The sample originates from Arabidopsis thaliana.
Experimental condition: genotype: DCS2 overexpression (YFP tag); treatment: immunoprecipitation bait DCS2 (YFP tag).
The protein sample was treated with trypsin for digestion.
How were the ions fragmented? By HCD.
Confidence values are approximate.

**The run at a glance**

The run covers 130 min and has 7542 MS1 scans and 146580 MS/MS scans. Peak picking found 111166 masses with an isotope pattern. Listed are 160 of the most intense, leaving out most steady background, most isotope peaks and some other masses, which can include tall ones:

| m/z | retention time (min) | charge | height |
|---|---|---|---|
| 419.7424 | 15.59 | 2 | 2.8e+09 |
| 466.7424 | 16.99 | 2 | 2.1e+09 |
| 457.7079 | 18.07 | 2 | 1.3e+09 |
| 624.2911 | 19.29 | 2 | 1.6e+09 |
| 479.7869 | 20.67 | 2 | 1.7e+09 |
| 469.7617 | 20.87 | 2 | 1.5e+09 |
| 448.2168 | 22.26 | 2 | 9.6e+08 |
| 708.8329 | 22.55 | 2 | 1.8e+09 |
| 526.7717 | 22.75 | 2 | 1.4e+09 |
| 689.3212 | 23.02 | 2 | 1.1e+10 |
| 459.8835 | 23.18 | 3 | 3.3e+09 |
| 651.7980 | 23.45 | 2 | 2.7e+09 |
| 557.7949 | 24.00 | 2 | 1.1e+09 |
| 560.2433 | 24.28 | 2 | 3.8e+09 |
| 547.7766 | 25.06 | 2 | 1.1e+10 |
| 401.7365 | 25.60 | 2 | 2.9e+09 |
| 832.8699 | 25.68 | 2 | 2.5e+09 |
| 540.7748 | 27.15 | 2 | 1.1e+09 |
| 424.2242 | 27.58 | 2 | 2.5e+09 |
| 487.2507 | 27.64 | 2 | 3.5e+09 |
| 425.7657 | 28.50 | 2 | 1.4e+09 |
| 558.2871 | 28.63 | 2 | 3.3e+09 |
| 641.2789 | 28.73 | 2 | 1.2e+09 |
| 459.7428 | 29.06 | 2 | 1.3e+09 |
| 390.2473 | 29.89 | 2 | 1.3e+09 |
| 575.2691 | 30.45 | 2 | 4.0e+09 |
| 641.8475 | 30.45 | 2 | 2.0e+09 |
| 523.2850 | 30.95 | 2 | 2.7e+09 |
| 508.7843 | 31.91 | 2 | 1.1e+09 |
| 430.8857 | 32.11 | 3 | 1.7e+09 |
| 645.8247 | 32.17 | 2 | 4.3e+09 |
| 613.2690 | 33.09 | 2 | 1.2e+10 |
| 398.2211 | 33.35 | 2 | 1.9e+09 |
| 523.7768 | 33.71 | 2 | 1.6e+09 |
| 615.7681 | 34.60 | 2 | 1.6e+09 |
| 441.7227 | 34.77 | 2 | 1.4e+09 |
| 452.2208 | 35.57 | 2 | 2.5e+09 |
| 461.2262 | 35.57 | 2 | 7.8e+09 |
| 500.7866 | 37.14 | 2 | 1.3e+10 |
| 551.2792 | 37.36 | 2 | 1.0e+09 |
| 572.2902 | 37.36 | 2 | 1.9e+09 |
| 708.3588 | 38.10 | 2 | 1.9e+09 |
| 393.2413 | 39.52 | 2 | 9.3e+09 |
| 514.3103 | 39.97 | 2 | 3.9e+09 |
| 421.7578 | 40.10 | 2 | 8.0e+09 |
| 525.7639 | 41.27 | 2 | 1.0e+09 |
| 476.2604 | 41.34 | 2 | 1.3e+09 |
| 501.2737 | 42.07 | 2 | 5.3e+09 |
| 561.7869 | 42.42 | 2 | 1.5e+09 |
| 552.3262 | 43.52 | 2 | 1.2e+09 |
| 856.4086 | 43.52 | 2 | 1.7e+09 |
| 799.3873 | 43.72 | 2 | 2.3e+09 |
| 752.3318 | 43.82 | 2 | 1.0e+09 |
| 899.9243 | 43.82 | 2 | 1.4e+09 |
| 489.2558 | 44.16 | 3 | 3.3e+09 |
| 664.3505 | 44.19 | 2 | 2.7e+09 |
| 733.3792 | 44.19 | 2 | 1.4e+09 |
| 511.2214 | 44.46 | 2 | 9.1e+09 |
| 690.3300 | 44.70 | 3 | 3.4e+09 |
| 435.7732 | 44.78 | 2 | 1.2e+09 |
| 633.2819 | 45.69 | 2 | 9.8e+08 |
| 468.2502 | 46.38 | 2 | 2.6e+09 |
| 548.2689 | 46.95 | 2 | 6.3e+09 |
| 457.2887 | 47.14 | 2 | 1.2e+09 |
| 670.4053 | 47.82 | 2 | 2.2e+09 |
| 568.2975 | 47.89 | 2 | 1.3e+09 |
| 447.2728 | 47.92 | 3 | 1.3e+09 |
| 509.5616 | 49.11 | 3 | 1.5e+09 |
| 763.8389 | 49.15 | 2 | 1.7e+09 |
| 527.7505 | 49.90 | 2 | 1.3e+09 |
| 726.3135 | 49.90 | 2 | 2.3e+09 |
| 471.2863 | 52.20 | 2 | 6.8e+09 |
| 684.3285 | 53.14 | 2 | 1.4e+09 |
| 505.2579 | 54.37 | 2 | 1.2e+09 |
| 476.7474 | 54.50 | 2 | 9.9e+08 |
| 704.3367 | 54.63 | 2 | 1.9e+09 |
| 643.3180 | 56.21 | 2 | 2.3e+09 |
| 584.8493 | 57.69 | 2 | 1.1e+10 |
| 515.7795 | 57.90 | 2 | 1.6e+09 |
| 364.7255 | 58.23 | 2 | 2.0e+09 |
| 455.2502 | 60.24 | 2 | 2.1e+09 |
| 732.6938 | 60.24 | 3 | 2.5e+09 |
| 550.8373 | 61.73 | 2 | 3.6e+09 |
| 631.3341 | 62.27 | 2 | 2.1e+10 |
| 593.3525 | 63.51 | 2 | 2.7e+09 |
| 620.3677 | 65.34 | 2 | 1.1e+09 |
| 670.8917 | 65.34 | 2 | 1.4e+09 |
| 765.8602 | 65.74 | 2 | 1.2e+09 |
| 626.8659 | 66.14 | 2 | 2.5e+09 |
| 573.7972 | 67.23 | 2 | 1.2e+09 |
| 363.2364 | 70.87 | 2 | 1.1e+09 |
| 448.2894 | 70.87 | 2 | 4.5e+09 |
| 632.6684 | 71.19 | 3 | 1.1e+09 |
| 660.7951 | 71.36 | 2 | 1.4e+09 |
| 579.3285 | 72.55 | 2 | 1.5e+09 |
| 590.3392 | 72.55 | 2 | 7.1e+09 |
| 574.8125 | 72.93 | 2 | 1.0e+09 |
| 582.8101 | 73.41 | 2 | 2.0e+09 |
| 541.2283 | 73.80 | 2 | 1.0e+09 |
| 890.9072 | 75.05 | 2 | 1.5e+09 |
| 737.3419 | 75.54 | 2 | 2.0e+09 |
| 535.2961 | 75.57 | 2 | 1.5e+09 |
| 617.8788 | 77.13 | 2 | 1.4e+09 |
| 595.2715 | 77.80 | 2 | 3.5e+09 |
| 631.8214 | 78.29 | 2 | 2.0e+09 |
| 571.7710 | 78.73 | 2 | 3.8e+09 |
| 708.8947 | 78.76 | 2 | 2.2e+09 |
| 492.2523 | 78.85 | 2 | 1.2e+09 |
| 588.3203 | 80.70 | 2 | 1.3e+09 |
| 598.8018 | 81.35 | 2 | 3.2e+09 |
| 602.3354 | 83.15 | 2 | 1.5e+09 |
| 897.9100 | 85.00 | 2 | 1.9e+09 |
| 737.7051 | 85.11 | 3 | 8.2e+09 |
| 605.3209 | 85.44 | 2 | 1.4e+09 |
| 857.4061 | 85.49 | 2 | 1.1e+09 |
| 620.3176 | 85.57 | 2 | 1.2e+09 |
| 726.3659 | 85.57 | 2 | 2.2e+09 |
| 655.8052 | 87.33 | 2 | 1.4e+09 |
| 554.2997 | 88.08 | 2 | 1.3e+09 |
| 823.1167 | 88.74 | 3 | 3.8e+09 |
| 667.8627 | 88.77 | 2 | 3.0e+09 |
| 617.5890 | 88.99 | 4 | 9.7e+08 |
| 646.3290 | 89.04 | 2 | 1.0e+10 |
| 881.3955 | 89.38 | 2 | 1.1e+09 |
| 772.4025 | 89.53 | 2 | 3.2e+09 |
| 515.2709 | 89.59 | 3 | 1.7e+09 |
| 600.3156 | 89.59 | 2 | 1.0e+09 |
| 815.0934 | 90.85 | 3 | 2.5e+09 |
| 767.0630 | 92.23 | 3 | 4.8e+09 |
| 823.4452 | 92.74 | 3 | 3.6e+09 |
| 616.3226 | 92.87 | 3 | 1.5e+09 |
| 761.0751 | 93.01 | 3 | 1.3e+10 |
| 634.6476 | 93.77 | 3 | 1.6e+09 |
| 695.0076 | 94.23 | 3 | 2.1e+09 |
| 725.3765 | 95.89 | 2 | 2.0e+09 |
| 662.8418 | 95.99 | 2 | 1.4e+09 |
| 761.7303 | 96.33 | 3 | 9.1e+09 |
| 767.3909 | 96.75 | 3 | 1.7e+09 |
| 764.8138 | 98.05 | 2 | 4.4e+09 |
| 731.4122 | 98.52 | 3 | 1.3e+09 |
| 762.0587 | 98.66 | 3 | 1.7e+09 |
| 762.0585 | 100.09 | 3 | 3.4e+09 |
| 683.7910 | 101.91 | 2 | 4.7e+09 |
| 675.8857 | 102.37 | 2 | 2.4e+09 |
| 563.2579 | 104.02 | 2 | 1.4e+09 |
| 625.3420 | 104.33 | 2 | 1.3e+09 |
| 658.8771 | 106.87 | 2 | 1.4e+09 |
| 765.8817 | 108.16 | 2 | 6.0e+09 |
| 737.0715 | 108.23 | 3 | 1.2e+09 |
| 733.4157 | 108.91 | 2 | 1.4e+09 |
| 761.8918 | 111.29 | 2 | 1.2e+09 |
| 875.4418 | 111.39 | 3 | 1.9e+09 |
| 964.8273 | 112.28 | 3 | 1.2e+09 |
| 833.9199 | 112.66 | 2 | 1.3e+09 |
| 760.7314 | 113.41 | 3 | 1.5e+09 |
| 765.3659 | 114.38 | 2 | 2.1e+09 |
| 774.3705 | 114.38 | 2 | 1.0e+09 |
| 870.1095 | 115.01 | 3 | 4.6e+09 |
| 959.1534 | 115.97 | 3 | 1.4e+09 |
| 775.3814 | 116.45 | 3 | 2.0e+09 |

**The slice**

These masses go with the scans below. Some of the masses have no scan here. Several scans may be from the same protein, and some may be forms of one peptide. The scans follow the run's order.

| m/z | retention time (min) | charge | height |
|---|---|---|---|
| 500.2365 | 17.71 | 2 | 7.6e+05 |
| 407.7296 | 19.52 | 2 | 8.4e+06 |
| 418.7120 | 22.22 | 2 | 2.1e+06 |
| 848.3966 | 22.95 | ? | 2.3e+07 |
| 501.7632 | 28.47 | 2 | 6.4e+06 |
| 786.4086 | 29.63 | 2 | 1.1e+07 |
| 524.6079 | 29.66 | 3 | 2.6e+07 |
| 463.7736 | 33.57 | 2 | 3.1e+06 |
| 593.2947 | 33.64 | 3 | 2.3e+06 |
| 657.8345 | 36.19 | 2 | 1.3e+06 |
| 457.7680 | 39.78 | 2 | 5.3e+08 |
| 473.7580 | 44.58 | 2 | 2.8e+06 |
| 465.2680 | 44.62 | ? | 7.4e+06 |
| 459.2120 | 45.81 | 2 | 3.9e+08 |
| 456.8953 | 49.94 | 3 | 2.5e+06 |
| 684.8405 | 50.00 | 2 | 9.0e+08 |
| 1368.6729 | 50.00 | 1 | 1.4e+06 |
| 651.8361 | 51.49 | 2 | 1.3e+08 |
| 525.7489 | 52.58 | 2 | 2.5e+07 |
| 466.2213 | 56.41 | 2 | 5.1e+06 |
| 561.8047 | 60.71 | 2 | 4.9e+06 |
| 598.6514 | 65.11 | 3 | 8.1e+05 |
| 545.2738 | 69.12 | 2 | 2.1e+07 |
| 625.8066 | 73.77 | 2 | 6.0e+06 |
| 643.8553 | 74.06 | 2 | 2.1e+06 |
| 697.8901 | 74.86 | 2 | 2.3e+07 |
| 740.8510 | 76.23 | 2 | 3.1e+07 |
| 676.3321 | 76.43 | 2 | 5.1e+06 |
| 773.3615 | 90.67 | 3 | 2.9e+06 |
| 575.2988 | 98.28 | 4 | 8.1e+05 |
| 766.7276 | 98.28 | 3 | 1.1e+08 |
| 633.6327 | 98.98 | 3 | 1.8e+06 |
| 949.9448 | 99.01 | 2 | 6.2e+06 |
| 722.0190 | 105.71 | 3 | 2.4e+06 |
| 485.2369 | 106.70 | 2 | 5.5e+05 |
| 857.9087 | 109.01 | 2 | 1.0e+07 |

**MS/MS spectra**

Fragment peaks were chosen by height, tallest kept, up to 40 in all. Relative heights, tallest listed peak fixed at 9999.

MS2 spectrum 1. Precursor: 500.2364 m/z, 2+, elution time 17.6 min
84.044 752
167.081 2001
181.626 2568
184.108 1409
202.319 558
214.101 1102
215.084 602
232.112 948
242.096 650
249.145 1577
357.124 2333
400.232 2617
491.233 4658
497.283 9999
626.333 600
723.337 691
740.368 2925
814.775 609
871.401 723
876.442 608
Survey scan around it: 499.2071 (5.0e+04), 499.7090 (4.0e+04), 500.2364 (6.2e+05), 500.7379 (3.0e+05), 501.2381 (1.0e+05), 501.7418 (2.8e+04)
Suggested sequence: QMNEPPGAR [high]
What each peak is:
497.283 → y5
491.233 → p-H2O(2+)
740.368 → y7
400.232 → y4
357.124 → b3-NH3
249.145 → y5(2+)
232.112 → a2
84.044 → imm E-H2O
871.401 → y8
723.337 → y7-NH3
242.096 → b2-H2O
626.333 → y6

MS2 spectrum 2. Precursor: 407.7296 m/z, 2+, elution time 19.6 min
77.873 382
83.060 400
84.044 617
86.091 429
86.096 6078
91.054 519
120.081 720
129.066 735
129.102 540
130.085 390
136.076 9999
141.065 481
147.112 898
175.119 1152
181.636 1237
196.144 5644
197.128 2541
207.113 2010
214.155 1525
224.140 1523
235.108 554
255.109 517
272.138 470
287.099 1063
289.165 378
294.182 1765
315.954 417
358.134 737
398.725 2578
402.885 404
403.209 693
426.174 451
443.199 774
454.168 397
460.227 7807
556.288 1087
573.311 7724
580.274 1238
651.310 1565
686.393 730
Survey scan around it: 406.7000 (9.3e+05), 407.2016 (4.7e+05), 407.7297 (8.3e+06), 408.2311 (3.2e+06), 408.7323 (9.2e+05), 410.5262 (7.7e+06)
Suggested sequence: QLLGNNR [high]
What each peak is:
460.227 → y4
573.311 → y5
86.096 → imm L/I
398.725 → p-H2O(2+)
214.155 → a2
224.140 → b2-H2O
175.119 → y1
556.288 → y5-NH3
443.199 → y4-NH3
686.393 → y6
403.209 → y3
84.044 → imm Q-NH3
272.138 → y2-NH3
289.165 → y2

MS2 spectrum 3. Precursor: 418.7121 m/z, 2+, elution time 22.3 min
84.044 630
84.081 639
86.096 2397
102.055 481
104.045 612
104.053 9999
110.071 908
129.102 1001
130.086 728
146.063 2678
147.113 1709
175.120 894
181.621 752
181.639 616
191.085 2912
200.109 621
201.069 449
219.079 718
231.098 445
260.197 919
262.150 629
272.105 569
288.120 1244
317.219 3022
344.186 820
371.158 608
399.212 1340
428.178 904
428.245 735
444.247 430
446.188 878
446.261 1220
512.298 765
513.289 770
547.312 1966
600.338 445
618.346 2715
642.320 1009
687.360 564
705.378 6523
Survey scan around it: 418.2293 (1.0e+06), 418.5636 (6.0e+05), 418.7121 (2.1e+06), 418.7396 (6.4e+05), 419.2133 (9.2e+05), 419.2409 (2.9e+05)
Suggested sequence: MSATEGLK [high]
What each peak is:
104.053 → imm M
705.378 → y7
317.219 → y3
191.085 → a2
618.346 → y6
86.096 → imm L/I
547.312 → y5
147.113 → y1
288.120 → int. TEG
446.261 → y4
129.102 → y1-H2O
260.197 → y2
344.186 → y7-H2O(2+)
130.086 → y1-NH3
219.079 → b2
84.081 → imm K-NH3
84.044 → imm E-H2O
272.105 → b3-H2O
102.055 → imm E
201.069 → b2-H2O
600.338 → y6-H2O
231.098 → int. TE

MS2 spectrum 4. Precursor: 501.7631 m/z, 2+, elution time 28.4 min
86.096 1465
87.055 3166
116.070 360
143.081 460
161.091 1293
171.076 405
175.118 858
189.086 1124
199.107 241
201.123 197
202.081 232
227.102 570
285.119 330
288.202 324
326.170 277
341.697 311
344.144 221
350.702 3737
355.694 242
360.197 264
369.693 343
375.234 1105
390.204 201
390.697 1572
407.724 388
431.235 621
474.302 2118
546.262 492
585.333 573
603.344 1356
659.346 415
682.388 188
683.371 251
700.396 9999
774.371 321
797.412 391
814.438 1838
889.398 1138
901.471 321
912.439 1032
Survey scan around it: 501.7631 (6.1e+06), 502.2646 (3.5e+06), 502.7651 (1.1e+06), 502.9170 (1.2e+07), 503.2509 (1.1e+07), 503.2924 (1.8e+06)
Suggested sequence: TSNPEVSIR [high]
What each peak is:
700.396 → y6
350.702 → y6(2+)
87.055 → imm N
474.302 → y4
814.438 → y7
86.096 → imm L/I
603.344 → y5
161.091 → a2
189.086 → b2
375.234 → y3
175.118 → y1
585.333 → y5-H2O
227.102 → int. PE
171.076 → b2-H2O
797.412 → y7-NH3
407.724 → y7(2+)
285.119 → b3-H2O
288.202 → y2
901.471 → y8
341.697 → y6-H2O(2+)
326.170 → int. PEV
683.371 → y6-NH3
199.107 → int. PE-CO
202.081 → int. SN
201.123 → int. SI
682.388 → y6-H2O

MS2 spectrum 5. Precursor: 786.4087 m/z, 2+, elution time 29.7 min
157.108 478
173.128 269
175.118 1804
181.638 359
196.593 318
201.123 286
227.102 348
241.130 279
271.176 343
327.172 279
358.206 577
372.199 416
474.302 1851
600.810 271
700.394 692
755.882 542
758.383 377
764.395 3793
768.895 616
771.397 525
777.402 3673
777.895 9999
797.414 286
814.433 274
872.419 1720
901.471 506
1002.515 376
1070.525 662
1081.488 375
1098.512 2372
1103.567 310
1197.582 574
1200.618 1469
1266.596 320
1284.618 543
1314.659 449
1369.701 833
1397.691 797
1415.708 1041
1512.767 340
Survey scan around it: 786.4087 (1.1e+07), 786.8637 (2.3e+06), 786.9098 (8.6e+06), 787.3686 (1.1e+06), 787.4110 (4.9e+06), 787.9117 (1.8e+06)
Compared with scan 4, the neutral mass is about 569.29 Da heavier. The peaks in common include that scan's y1, y4, y6, y7 and y8. Shifted by that mass: that scan's b2 to 758.383 (b7 here).
Suggested sequence: RTNPTTSNPEVSIR [high]
What each peak is:
777.895 → p-NH3(2+)
777.402 → p-H2O(2+)
1098.512 → b10
474.302 → y4
175.118 → y1
872.419 → b8
1200.618 → y11
1415.708 → y13
1369.701 → a13
1397.691 → b13
700.394 → y6
1070.525 → a10
358.206 → y3-NH3
1197.582 → b11
1284.618 → b12
901.471 → y8
157.108 → y1-H2O
1314.659 → y12
372.199 → b3
758.383 → b7
1002.515 → y9
1081.488 → b10-NH3
227.102 → int. PE
271.176 → y2-NH3
1266.596 → b12-H2O
1103.567 → y10
797.414 → y7-NH3
201.123 → int. SI
241.130 → b2-NH3
814.433 → y7
600.810 → y11(2+)
173.128 → int. SI-CO

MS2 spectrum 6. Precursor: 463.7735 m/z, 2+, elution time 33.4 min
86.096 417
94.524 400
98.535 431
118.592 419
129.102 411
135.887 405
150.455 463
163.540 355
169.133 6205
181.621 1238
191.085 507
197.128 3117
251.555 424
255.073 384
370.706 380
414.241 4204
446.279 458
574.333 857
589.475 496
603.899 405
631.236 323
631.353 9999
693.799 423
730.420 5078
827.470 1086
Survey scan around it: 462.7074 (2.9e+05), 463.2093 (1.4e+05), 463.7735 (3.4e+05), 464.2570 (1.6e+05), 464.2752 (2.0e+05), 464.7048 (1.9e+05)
Suggested sequence: VPVGGATLGR [high]
What each peak is:
631.353 → y7
169.133 → a2
730.420 → y8
414.241 → y9(2+)
197.128 → b2
827.470 → y9
574.333 → y6
446.279 → y4
86.096 → imm L/I

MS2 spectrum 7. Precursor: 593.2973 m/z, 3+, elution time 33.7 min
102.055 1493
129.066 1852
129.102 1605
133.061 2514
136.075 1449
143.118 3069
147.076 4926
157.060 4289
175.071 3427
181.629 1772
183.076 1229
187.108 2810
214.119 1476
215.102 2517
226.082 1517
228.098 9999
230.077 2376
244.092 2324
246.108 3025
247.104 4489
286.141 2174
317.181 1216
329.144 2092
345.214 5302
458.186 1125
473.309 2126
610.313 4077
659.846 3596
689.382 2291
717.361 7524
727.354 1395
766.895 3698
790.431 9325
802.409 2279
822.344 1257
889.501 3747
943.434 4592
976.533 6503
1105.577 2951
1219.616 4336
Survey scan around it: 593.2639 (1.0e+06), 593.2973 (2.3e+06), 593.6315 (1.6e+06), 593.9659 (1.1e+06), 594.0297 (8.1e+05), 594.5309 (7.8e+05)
Suggested sequence: SSAVDVNESVTSEKPTK [high]
What each peak is:
228.098 → b3-H2O
790.431 → y7
717.361 → y13(2+)
976.533 → y9
345.214 → y3
147.076 → a2
1219.616 → y11
157.060 → b2-H2O
610.313 → y11(2+)
889.501 → y8
766.895 → y14(2+)
659.846 → y12(2+)
175.071 → b2
246.108 → b3
1105.577 → y10
187.108 → int. SV
215.102 → int. VD
244.092 → int. NE
689.382 → y6
802.409 → y15(2+)
286.141 → int. AVD
473.309 → y4
329.144 → int. DVN
129.102 → y1-H2O
226.082 → int. NE-H2O
102.055 → imm E
214.119 → int. VN
458.186 → int. DVNE

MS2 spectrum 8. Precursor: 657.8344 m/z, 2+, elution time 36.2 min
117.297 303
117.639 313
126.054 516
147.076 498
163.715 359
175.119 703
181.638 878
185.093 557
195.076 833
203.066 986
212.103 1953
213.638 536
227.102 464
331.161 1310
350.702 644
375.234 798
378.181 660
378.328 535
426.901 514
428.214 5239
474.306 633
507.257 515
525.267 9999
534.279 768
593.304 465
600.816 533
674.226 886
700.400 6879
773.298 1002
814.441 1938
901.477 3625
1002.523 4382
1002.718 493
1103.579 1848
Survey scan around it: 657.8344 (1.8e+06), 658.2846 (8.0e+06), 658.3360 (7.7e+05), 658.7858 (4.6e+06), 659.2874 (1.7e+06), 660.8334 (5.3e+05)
Relative to scan 5, this peptide measures about 257.15 Da lighter. The peaks in common include scan 5's y1, y4, y6, y7, y8, y9, y10 and y11(2+).
Suggested sequence: NPTTSNPEVSIR [high]
What each peak is:
700.400 → y6
1002.523 → y9
901.477 → y8
212.103 → b2
814.441 → y7
1103.579 → y10
195.076 → b2-NH3
375.234 → y3
175.119 → y1
350.702 → y6(2+)
474.306 → y4
600.816 → y11(2+)
227.102 → int. PE

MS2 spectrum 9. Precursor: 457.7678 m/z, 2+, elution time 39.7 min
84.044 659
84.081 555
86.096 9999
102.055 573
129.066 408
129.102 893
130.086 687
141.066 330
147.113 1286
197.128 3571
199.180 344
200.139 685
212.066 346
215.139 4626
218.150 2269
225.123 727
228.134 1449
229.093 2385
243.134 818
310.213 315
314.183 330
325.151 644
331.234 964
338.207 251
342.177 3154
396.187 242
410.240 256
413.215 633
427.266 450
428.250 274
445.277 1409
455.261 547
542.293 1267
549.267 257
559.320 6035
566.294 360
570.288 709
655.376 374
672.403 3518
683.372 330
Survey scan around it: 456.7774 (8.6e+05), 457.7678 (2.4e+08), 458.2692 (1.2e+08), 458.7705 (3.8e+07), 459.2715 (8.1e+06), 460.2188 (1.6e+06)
Suggested sequence: ELINNIAK [high]
What each peak is:
86.096 → imm L/I
559.320 → y5
215.139 → a2
672.403 → y6
342.177 → int. INN
229.093 → int. NN
218.150 → y2
228.134 → int. IN
445.277 → y4
147.113 → y1
542.293 → y5-NH3
331.234 → y3
129.102 → y1-H2O
243.134 → b2
225.123 → b2-H2O
130.086 → y1-NH3
200.139 → y2-H2O
84.044 → imm E-H2O
413.215 → int. NNIA
102.055 → a1
84.081 → imm K-NH3
455.261 → int. LINN
427.266 → y4-H2O
655.376 → y6-NH3
566.294 → b5-H2O
428.250 → y4-NH3
338.207 → b3-H2O

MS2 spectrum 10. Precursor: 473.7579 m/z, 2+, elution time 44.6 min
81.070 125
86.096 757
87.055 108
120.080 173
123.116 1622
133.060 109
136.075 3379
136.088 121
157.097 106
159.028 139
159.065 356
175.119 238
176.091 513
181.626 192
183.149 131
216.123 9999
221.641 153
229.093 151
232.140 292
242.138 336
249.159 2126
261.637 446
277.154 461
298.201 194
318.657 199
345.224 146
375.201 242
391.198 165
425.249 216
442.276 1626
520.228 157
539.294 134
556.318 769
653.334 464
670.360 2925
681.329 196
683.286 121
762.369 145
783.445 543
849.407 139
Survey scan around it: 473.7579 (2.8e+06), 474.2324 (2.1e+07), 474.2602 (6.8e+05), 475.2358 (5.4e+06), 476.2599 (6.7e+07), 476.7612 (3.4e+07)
Suggested sequence: YLNNPLGR [high]
What each peak is:
136.075 → imm Y
670.360 → y6
249.159 → a2
442.276 → y4
556.318 → y5
86.096 → imm L/I
783.445 → y7
653.334 → y6-NH3
277.154 → b2
232.140 → y2
175.119 → y1
425.249 → y4-NH3
391.198 → b3
221.641 → y4(2+)
229.093 → int. NN
345.224 → y3
539.294 → y5-NH3
87.055 → imm N

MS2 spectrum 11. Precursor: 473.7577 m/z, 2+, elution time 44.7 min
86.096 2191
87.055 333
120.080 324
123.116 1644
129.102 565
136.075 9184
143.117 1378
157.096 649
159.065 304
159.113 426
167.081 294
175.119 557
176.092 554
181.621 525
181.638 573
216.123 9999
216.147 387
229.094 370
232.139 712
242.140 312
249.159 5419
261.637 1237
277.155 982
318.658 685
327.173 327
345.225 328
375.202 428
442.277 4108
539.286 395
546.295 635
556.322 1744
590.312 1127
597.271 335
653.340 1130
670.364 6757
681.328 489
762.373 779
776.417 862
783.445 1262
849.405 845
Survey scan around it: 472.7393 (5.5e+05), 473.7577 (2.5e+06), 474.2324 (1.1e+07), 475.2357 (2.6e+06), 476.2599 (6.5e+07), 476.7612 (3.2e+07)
The same precursor as scan 10 and at about the same time. Recurring here: that scan's b2, y1, y2, y3, y4, y5, y6 and y7.
Suggested sequence: YLNNPLGR [high]
What each peak is:
136.075 → imm Y
670.364 → y6
249.159 → a2
442.277 → y4
86.096 → imm L/I
556.322 → y5
783.445 → y7
653.340 → y6-NH3
277.155 → b2
232.139 → y2
175.119 → y1
229.094 → int. NN
87.055 → imm N
345.225 → y3
327.173 → y6-NH3(2+)

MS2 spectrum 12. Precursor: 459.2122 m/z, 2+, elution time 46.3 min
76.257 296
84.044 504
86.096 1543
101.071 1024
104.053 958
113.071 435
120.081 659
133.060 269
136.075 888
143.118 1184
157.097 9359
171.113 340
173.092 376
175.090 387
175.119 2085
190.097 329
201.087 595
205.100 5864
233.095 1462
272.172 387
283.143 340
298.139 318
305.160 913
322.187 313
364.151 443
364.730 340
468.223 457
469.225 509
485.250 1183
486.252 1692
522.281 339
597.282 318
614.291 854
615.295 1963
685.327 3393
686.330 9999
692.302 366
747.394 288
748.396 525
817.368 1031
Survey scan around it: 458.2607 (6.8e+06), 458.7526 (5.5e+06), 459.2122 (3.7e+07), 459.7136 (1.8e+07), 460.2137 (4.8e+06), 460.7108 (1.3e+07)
Suggested sequence: TMAEYFR [high]
What each peak is:
205.100 → a2
685.327 → y5
175.119 → y1
233.095 → b2
485.250 → y3
104.053 → imm M
305.160 → y2-NH3
136.075 → imm Y
614.291 → y4
120.081 → imm F
84.044 → imm E-H2O
468.223 → y3-NH3
364.151 → int. AEY
322.187 → y2

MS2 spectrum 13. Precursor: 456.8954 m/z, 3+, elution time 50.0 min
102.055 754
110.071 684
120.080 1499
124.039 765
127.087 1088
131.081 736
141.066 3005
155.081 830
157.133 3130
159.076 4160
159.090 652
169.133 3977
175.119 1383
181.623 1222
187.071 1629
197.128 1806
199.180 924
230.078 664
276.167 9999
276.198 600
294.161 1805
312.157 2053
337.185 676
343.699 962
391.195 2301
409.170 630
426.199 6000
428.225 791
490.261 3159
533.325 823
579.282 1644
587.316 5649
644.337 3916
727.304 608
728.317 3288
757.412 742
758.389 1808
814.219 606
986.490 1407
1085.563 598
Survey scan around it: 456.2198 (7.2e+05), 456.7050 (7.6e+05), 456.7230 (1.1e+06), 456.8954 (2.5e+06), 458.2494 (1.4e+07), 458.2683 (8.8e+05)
Suggested sequence: GEPVDNLGPVDTR [high]
What each peak is:
276.167 → y2
426.199 → int. PVDN
587.316 → y5
159.076 → a2
169.133 → int. PV-CO
644.337 → y6
490.261 → y4
391.195 → y3
312.157 → int. PVD
197.128 → int. PV
294.161 → y5(2+)
187.071 → b2
986.490 → y9
175.119 → y1
127.087 → int. GP-CO
155.081 → int. GP
102.055 → imm E
757.412 → y7
230.078 → int. DN
1085.563 → y10

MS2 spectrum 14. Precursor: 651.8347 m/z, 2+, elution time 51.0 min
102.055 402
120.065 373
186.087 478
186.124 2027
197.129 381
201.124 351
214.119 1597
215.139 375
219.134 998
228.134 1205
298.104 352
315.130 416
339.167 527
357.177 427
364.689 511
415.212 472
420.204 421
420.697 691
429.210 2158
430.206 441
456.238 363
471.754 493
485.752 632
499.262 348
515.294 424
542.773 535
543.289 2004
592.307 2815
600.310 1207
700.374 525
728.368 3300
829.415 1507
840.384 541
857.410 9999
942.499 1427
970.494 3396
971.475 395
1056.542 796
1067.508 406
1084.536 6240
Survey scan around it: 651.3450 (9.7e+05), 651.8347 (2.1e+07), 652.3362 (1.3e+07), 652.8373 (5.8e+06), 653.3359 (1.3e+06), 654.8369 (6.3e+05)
Suggested sequence: GRDTLGQEINVT [high]
What each peak is:
857.410 → b8
1084.536 → b10
970.494 → b9
728.368 → b7
592.307 → b11(2+)
429.210 → b8(2+)
186.124 → int. NV-CO
543.289 → b5
214.119 → int. NV
829.415 → a8
942.499 → a9
600.310 → b6
228.134 → int. IN
219.134 → y2
1056.542 → a10
420.697 → b8-NH3(2+)
485.752 → b9(2+)
840.384 → b8-NH3
542.773 → b10(2+)
339.167 → int. EIN-H2O
700.374 → a7
364.689 → b7(2+)
186.087 → int. GQ
430.206 → b4
357.177 → int. EIN
515.294 → a5
420.204 → b8-H2O(2+)
315.130 → int. GQE
1067.508 → b10-NH3
102.055 → y1-H2O
197.129 → int. TL-H2O
215.139 → int. TL
120.065 → y1
201.124 → y2-H2O

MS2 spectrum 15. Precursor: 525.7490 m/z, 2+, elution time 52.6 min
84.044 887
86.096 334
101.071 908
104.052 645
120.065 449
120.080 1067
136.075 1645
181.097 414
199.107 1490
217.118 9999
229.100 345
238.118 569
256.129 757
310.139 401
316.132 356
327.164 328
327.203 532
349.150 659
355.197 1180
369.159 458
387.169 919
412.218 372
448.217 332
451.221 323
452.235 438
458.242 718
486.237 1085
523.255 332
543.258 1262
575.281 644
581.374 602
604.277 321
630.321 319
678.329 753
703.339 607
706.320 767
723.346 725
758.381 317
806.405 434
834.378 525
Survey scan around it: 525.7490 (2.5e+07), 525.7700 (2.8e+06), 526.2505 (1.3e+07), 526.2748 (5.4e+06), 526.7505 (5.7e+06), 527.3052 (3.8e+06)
Suggested sequence: MPSAVGYQPT [high]
What each peak is:
217.118 → y2
136.075 → imm Y
199.107 → y2-H2O
543.258 → b6
355.197 → int. PSAV
486.237 → b5
387.169 → b4
101.071 → imm Q
84.044 → imm Q-NH3
706.320 → b7
256.129 → int. PSA
678.329 → a7
458.242 → a5
349.150 → int. GYQ
104.052 → imm M
575.281 → int. PSAVGY
238.118 → int. PSA-H2O
834.378 → b8
369.159 → b4-H2O
120.065 → y1
412.218 → int. PSAVG
316.132 → b3
229.100 → b2
448.217 → int. VGYQ
327.164 → y3-H2O

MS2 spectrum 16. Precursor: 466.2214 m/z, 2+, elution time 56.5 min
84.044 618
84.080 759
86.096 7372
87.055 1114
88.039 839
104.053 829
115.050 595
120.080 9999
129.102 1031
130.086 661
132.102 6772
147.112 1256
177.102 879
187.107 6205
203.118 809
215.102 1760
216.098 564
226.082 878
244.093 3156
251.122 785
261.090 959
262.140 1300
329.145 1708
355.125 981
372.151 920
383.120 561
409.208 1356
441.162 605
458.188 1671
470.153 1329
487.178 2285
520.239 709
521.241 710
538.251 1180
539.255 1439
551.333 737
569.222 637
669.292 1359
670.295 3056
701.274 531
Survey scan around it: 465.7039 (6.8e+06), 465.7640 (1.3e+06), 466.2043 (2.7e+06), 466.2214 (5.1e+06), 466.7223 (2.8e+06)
Suggested sequence: DVNEQDVL [high]
What each peak is:
86.096 → imm L/I
132.102 → y1
187.107 → a2
487.178 → int. NEQD
215.102 → b2
329.145 → b3
458.188 → b4
87.055 → imm N
372.151 → int. NEQ
88.039 → a1
569.222 → b5-NH3
84.044 → imm E-H2O
441.162 → b4-NH3
701.274 → b6

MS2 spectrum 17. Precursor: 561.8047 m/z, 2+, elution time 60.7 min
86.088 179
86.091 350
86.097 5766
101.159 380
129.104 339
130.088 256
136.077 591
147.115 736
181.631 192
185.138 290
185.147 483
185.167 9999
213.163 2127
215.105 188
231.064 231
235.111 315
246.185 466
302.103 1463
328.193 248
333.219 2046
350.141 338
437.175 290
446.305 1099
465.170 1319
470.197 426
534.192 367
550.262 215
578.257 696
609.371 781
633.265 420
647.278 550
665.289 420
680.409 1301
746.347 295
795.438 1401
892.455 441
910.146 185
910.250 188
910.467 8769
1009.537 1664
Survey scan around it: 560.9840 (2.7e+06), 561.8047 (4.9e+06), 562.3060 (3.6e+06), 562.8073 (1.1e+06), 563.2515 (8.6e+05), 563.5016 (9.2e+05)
Suggested sequence: LVDDAYLSVK [high]
What each peak is:
185.167 → a2
910.467 → y8
86.097 → imm L/I
213.163 → b2
333.219 → y3
1009.537 → y9
302.103 → int. DDA
795.438 → y7
465.170 → int. DDAY
680.409 → y6
446.305 → y4
609.371 → y5
147.115 → y1
136.077 → imm Y
246.185 → y2
892.455 → y8-H2O
129.104 → y1-H2O
350.141 → int. DAY
235.111 → int. AY
130.088 → y1-NH3
328.193 → b3
231.064 → int. DD
215.105 → int. VD

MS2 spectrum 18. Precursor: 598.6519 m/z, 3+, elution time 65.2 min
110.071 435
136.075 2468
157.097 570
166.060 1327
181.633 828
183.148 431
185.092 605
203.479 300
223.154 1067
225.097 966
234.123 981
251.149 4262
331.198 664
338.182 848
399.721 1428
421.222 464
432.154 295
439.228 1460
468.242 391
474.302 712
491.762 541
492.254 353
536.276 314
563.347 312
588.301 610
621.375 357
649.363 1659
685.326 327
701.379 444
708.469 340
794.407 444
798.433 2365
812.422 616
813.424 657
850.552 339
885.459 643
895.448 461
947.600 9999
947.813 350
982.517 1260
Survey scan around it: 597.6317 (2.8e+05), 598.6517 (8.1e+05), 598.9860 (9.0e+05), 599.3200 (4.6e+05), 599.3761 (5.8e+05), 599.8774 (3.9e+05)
Suggested sequence: SHLTPIYPSPLEQPSK [high]
What each peak is:
251.149 → int. HL
136.075 → imm Y
798.433 → y7
649.363 → b6
439.228 → b4
399.721 → y7(2+)
982.517 → y9
223.154 → int. HL-CO
225.097 → b2
338.182 → b3
331.198 → y3
885.459 → y8
812.422 → b7
588.301 → y5
185.092 → int. PS
157.097 → y3-H2O(2+)
491.762 → y9(2+)
421.222 → b4-H2O
701.379 → y6
794.407 → b7-H2O
110.071 → imm H
468.242 → int. PLEQ
536.276 → b5

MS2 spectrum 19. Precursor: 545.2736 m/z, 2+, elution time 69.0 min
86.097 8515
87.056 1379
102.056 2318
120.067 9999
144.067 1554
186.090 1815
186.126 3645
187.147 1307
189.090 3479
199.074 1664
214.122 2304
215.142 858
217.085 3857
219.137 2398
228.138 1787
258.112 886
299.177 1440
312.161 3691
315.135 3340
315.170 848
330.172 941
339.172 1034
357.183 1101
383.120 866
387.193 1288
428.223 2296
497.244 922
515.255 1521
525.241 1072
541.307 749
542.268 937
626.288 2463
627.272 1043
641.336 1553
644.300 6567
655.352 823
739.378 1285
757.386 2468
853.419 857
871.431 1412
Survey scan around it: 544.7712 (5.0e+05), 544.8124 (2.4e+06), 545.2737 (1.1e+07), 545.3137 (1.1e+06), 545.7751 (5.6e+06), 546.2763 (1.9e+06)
Against scan 14, the neutral mass is about 213.12 Da lighter. Recurring here: scan 14's y1 and y2. Moved by the same mass: that scan's b4 to 217.085 (b2 here), b5 to 330.172 (b3 here), b6 to 387.193 (b4 here), b7 to 515.255 (b5 here), b8 to 644.300 (b6 here).
Suggested sequence: DTLGQEINVT [high]
What each peak is:
120.067 → y1
86.097 → imm L/I
644.300 → b6
217.085 → b2
312.161 → b3-H2O
186.126 → int. NV-CO
189.090 → a2
315.135 → int. GQE
757.386 → b7
626.288 → b6-H2O
219.137 → y2
102.056 → y1-H2O
214.122 → int. NV
428.223 → int. LGQE
186.090 → int. GQ
228.138 → int. IN
199.074 → b2-H2O
515.255 → b5
299.177 → int. LGQ
871.431 → b8
87.056 → imm N
187.147 → int. TL-CO
387.193 → b4
739.378 → b7-H2O
357.183 → int. EIN
627.272 → b6-NH3
339.172 → int. EIN-H2O
330.172 → b3
497.244 → b5-H2O
258.112 → int. QE
215.142 → int. TL
853.419 → b8-H2O
315.170 → y3-H2O

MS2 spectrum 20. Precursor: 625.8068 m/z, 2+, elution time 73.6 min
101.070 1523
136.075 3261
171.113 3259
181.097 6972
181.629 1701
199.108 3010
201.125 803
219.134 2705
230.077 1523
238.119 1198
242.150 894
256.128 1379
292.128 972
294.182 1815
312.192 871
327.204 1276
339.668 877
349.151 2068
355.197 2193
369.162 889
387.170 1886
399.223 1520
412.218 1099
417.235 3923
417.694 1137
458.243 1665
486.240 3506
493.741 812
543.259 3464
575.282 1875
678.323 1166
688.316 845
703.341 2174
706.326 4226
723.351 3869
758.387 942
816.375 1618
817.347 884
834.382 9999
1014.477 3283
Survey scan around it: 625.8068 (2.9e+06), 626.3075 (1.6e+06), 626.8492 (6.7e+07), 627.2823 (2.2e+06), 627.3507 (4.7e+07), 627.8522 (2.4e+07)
Against scan 15, this peptide measures about 200.12 Da heavier. Recurring here: scan 15's b4, b5, b6, b7 and b8. Moved by the same mass: that scan's y2 to 417.235 (y4 here).
Suggested sequence: MPSAVGYQPTLS [high]
What each peak is:
834.382 → b8
181.097 → int. PT-H2O
706.326 → b7
417.235 → y4
486.240 → b5
543.259 → b6
1014.477 → b10-H2O
136.075 → imm Y
171.113 → int. AV
199.108 → int. PT
219.134 → y2
355.197 → int. PSAV
349.151 → int. GYQ
387.170 → b4
575.282 → int. PSAVGY
294.182 → int. PTL-H2O
458.243 → a5
816.375 → b8-H2O
101.070 → imm Q
399.223 → y4-H2O
256.128 → int. PSA
238.119 → int. PSA-H2O
412.218 → int. PSAVG
292.128 → int. YQ
369.162 → b4-H2O
312.192 → int. PTL
688.316 → b7-H2O
201.125 → y2-H2O

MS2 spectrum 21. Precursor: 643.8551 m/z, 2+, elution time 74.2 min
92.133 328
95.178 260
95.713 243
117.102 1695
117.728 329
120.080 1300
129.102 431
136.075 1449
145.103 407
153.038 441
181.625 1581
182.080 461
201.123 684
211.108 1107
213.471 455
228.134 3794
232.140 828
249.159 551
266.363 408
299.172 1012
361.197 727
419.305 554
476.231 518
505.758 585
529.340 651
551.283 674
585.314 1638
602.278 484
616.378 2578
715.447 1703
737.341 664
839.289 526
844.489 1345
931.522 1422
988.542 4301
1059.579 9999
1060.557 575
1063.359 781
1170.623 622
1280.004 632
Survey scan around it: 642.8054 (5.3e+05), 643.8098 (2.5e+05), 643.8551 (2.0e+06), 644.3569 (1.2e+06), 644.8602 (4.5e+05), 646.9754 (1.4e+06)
Suggested sequence: VQAGSEVSALLGR [high]
What each peak is:
1059.579 → y11
988.542 → y10
228.134 → b2
616.378 → y6
715.447 → y7
585.314 → y12-H2O(2+)
931.522 → y9
844.489 → y8
211.108 → b2-NH3
299.172 → b3
232.140 → y2
529.340 → y5
1170.623 → y12-NH3

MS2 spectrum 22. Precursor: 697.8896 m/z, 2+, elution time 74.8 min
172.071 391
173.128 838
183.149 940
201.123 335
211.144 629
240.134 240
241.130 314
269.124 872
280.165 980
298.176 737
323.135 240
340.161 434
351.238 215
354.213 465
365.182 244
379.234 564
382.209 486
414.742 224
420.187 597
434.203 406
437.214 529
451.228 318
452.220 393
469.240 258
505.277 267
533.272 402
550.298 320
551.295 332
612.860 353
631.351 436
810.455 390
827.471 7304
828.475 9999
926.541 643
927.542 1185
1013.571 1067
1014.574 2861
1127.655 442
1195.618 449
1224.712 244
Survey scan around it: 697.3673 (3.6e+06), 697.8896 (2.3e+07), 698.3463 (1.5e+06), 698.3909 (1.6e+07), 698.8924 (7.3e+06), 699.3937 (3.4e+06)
Suggested sequence: GNPLSVPVGGATLGR [fairly high]
What each peak is:
827.471 → y9
1013.571 → y11
280.165 → int. PLS-H2O
269.124 → b3
298.176 → int. PLS
926.541 → y10
382.209 → b4
354.213 → a4
631.351 → y7
172.071 → b2
550.298 → b6-H2O
451.228 → b5-H2O
241.130 → a3
469.240 → b5
365.182 → b4-NH3

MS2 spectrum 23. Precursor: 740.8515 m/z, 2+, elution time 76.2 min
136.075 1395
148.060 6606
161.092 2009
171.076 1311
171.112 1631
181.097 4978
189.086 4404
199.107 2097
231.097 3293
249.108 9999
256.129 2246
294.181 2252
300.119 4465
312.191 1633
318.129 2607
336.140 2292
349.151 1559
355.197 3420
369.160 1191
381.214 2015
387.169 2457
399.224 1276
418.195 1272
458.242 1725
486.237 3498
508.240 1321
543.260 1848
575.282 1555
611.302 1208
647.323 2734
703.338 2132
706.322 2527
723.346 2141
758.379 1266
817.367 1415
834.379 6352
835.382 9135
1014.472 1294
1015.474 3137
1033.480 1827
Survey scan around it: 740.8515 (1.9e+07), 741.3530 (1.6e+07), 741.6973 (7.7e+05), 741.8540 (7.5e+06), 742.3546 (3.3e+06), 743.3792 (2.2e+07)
Against scan 20, this peptide measures about 230.09 Da heavier. The peaks in common include scan 20's b4, b5, b6, b7 and b8. Shifted by that mass: scan 20's y4 to 647.323 (y6 here).
Suggested sequence: MPSAVGYQPTLSTE [high]
What each peak is:
249.108 → y2
148.060 → y1
834.379 → b8
181.097 → int. PT-H2O
189.086 → int. ST
486.237 → b5
355.197 → int. PSAV
231.097 → y2-H2O
647.323 → y6
318.129 → y3-H2O
706.322 → b7
387.169 → b4
336.140 → y3
294.181 → int. PTL-H2O
256.129 → int. PSA
199.107 → int. PT
161.092 → int. ST-CO
543.260 → b6
458.242 → a5
312.191 → int. PTL
171.112 → int. AV
349.151 → int. GYQ
575.282 → int. PSAVGY
136.075 → imm Y
171.076 → int. ST-H2O
1014.472 → b10-H2O
399.224 → int. PTLS
369.160 → b4-H2O

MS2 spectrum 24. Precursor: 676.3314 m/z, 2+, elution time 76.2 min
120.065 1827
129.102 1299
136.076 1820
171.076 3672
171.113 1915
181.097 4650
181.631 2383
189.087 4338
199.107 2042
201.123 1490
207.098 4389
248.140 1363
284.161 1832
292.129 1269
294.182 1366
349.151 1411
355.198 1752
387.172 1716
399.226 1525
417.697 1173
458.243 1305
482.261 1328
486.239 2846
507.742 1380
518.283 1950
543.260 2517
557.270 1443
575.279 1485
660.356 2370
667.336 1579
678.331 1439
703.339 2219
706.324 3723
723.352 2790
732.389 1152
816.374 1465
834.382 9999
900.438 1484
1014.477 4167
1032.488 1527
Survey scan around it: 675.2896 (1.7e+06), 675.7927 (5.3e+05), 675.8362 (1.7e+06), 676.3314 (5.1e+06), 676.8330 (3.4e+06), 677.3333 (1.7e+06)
Relative to scan 20, this peptide measures about 101.05 Da heavier. Recurring here: scan 20's b4, b5, b6, b7 and b8. Shifted by that mass: that scan's y4 to 518.283 (y5 here).
Suggested sequence: MPSAVGYQPTLST [high]
What each peak is:
834.382 → b8
181.097 → int. PT-H2O
207.098 → y2
189.087 → y2-H2O
1014.477 → b10-H2O
706.324 → b7
486.239 → b5
543.260 → b6
199.107 → int. PT
518.283 → y5
171.113 → int. AV
120.065 → y1
136.076 → imm Y
355.198 → int. PSAV
387.172 → b4
1032.488 → b10
399.226 → int. PTLS
201.123 → int. LS
575.279 → int. PSAVGY
816.374 → b8-H2O
678.331 → a7
349.151 → int. GYQ
458.243 → a5
292.129 → int. YQ

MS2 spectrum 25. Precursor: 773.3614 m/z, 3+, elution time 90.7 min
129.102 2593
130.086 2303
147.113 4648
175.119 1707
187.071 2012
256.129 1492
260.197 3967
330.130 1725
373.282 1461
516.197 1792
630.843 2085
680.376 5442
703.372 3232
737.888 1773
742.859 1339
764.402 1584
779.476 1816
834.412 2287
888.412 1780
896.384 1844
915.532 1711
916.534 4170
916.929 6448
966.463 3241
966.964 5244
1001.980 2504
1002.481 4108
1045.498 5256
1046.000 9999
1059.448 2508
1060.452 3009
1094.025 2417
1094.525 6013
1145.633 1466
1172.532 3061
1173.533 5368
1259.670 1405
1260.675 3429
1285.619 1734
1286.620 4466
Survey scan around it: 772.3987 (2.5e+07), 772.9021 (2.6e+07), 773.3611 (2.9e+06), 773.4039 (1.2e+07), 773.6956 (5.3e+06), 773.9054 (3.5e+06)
Suggested sequence: MPSAVGYQPTLSTEMGTLQER and a sodium ion in place of a proton (+21.982 Da), position not fixed by the fragments [fairly high]
What each peak is:
1046.000 → y19(2+) isotope
916.929 → y16(2+)
1094.525 → y20(2+) isotope
1173.533 → y10
1045.498 → y19(2+)
966.964 → y17(2+) isotope
1286.620 → y11
1002.481 → y18(2+) isotope
966.463 → y17(2+)
703.372 → y6
1001.980 → y18(2+)
1094.025 → y20(2+)
834.412 → y7
888.412 → y15(2+)
175.119 → y1
256.129 → int. PSA
742.859 → y13(2+)

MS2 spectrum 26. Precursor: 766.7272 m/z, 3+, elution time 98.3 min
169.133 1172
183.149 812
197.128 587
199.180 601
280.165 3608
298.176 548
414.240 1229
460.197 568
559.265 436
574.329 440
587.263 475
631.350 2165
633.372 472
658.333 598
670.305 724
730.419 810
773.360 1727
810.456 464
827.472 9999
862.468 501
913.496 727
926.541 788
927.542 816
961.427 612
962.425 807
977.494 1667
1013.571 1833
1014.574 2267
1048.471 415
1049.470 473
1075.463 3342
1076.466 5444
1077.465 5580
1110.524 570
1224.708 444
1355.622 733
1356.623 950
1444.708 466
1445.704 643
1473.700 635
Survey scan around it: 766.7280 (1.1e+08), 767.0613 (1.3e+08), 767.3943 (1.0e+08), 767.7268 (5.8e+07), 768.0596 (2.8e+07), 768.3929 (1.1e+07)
Compared with scan 22, this peptide measures about 903.40 Da heavier. The peaks in common include scan 22's y7, y9, y10 and y11. Shifted by that mass: scan 22's b2 to 1075.463 (b10 here).
Suggested sequence: RGMDVVDMGNPLSVPVGGATLGR [high]
What each peak is:
827.472 → y9
280.165 → int. PLS-H2O
1075.463 → b10
1014.574 → y11 isotope
631.350 → y7
1013.571 → y11
773.360 → b7
414.240 → y9(2+)
169.133 → int. VP-CO
927.542 → y10 isotope
730.419 → y8
926.541 → y10
961.427 → b9
658.333 → b6
197.128 → int. VP
460.197 → b4
298.176 → int. PLS
574.329 → y6
559.265 → b5

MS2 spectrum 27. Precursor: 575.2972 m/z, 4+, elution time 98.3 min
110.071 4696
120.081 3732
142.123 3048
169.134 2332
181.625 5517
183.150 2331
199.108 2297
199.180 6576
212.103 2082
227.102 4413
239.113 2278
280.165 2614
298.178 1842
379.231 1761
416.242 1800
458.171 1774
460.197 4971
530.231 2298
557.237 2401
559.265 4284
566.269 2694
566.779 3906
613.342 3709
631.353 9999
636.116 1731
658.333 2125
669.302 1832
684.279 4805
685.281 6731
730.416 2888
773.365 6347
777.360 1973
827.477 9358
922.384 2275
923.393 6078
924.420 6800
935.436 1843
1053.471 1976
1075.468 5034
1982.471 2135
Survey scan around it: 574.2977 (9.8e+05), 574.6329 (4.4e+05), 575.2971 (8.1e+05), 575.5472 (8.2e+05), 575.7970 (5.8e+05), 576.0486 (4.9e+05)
Same neutral mass as scan 26, in a different charge state and at about the same time. Shared peaks include that scan's b4, b5, b6, b7, b10, y7, y8 and y9.
Suggested sequence: RGMDVVDMGNPLSVPVGGATLGR [fairly high]
What each peak is:
631.353 → y7
827.477 → y9
773.365 → b7
1075.468 → b10
460.197 → b4
559.265 → b5
613.342 → y7-H2O
730.416 → y8
280.165 → int. PLS-H2O
658.333 → b6
298.178 → int. PLS

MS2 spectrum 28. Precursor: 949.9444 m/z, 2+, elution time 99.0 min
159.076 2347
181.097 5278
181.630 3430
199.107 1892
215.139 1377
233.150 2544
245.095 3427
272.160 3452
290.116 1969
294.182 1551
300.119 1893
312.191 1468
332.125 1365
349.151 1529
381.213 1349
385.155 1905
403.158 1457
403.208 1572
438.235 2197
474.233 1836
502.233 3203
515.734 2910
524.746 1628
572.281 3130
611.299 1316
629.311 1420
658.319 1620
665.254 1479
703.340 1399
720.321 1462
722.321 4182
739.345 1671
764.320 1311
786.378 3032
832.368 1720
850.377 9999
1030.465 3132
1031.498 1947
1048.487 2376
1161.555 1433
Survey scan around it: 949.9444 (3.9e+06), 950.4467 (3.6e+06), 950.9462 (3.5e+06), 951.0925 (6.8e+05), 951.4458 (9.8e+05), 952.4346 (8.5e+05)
Suggested sequence: M(ox)PSAVGYQPTLSTEMGTL [high]
What each peak is:
850.377 → b8
181.097 → b2-CH4SO
722.321 → b7
272.160 → y3-H2O
245.095 → b2
502.233 → b5
1030.465 → b10-H2O
786.378 → b8-CH4SO
233.150 → y2
1048.487 → b10
159.076 → int. SA
438.235 → b5-CH4SO
290.116 → int. MGT
1031.498 → y10-H2O
385.155 → b4-H2O
199.107 → int. PT
832.368 → b8-H2O
658.319 → b7-CH4SO
403.208 → y4-H2O
294.182 → int. PTL-H2O
349.151 → int. GYQ
312.191 → int. PTL
720.321 → y7-H2O
403.158 → b4
1161.555 → b11
629.311 → int. PTLSTE
215.139 → y2-H2O
332.125 → b3

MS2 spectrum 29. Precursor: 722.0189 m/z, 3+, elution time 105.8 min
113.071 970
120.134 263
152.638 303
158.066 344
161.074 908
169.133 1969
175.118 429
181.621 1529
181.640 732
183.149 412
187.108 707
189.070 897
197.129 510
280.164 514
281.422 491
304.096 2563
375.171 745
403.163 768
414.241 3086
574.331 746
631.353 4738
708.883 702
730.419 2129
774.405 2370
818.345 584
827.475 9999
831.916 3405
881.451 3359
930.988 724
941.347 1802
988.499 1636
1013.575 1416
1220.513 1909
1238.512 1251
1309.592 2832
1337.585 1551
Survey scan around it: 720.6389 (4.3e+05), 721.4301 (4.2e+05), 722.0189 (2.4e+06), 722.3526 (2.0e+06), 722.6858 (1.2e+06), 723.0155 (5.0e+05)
Suggested sequence: no reliable match

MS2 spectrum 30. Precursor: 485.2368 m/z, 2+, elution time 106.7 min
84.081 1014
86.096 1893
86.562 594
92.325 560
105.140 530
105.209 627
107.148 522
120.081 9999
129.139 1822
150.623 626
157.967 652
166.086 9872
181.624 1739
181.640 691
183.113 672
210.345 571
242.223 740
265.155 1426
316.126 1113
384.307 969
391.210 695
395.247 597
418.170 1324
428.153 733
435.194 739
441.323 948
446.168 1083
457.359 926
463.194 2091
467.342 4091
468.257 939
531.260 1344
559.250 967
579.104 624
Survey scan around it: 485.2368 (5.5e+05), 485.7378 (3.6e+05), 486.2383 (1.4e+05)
Suggested sequence: SGGNFLEVF [high]
What each peak is:
120.081 → imm F
166.086 → y1
463.194 → b5
86.096 → imm L/I
265.155 → y2
316.126 → b4
446.168 → b5-NH3
559.250 → b6-NH3

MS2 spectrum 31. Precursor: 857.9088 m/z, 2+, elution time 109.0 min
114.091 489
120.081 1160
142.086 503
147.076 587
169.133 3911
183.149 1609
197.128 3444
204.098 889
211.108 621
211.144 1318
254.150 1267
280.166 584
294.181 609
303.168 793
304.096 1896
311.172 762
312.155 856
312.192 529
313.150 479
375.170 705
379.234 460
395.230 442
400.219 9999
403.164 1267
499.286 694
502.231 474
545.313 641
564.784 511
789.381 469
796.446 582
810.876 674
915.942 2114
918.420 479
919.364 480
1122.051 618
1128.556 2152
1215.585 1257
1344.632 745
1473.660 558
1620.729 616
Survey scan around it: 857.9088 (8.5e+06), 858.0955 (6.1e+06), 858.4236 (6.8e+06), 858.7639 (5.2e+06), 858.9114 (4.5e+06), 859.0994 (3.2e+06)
Suggested sequence: GMDVVDMGNPLSVPVGGA [high]
What each peak is:
400.219 → y5
304.096 → b3
254.150 → int. PVG
403.164 → b4
204.098 → y3
303.168 → y4
311.172 → int. PVGG
375.170 → a4
499.286 → y6
147.076 → y2
919.364 → b9
502.231 → b5

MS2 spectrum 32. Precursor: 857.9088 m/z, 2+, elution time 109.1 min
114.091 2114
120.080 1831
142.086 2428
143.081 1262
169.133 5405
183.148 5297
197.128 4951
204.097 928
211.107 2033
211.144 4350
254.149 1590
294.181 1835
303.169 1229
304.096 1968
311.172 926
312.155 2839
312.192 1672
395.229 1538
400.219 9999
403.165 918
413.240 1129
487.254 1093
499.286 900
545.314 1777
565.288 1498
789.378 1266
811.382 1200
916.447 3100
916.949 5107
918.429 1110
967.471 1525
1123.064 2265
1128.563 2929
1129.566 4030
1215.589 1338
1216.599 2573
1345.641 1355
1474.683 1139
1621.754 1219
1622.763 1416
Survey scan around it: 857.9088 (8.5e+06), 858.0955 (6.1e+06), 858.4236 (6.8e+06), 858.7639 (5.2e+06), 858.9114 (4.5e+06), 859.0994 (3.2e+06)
The same precursor as scan 31 and at about the same time. The peaks in common include that scan's b3, b4, y3, y4, y5 and y6.
Suggested sequence: GMDVVDMGNPLSVPVGGA [fairly high]
What each peak is:
400.219 → y5
304.096 → b3
303.169 → y4
204.097 → y3
403.165 → b4
499.286 → y6

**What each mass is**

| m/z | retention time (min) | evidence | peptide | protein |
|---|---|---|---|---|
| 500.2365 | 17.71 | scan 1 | QMNEPPGAR | atpB (or a close relative) |
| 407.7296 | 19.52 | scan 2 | QLLGNNR | atpB |
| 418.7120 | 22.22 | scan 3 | MSATEGLK | atpB |
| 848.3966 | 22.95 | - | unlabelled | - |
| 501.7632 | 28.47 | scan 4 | TSNPEVSIR | atpB |
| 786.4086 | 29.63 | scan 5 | RTNPTTSNPEVSIR | atpB |
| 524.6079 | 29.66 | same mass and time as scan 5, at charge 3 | RTNPTTSNPEVSIR | atpB |
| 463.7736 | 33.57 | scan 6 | VPVGGATLGR | atpB |
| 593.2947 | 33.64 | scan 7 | SSAVDVNESVTSEKPTK | ISPF |
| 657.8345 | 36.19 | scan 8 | NPTTSNPEVSIR | atpB |
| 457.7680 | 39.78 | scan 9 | ELINNIAK | atpB |
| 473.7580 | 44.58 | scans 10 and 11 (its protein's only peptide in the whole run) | YLNNPLGR | FAD2 (rests on one peptide) |
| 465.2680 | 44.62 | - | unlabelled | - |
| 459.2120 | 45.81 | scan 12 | TMAEYFR | atpB |
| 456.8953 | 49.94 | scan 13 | GEPVDNLGPVDTR | atpB |
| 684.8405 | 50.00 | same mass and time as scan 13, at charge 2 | GEPVDNLGPVDTR | atpB |
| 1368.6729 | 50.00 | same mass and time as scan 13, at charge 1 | GEPVDNLGPVDTR | atpB |
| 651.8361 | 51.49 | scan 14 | GRDTLGQEINVT | atpB |
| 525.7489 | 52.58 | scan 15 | MPSAVGYQPT | atpB |
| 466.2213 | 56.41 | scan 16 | DVNEQDVL | atpB |
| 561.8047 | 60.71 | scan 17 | LVDDAYLSVK | At5g59250 |
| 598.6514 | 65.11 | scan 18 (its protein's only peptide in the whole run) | SHLTPIYPSPLEQPSK | MEB1 (rests on one peptide) |
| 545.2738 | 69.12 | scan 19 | DTLGQEINVT | atpB |
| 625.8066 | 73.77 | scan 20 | MPSAVGYQPTLS | atpB |
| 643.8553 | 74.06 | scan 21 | VQAGSEVSALLGR | atpB |
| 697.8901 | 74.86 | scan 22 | GNPLSVPVGGATLGR | atpB |
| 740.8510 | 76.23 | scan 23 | MPSAVGYQPTLSTE | atpB |
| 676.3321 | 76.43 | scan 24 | MPSAVGYQPTLST | atpB |
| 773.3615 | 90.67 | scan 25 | MPSAVGYQPTLSTEMGTLQER with a sodium ion in place of a proton (+21.982 Da); the site is not settled | atpB |
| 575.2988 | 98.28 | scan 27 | RGMDVVDMGNPLSVPVGGATLGR | atpB |
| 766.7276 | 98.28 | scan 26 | RGMDVVDMGNPLSVPVGGATLGR | atpB |
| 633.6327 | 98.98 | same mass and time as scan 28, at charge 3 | M(ox)PSAVGYQPTLSTEMGTL | atpB |
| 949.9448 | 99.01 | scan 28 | M(ox)PSAVGYQPTLSTEMGTL | atpB |
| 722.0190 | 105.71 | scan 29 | unlabelled | - |
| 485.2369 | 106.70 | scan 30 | SGGNFLEVF | At5g59250 |
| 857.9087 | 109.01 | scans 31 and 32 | GMDVVDMGNPLSVPVGGA | atpB |

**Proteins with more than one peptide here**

- Scans 1, 2, 3, 4, 5, 6, 8, 9, 12, 13, 14, 15, 16, 19, 20, 21, 22, 23, 24, 25, 26, 27, 28, 31 and 32: 23 peptides of ATP synthase subunit beta, chloroplastic (atpB, P19366). These scans cover residues 2-15, 51-62, 67-73, 79-109, 115-127, 184-191, 238-246, 255-269 and 279-312 of its 498 residues. 1 of the peptides could also come from a close relative.
- Scans 17 and 30: 2 peptides of D-xylose-proton symporter-like 3, chloroplastic (At5g59250, Q0WWW9). These scans cover residues 327-336 and 344-352 of its 558 residues.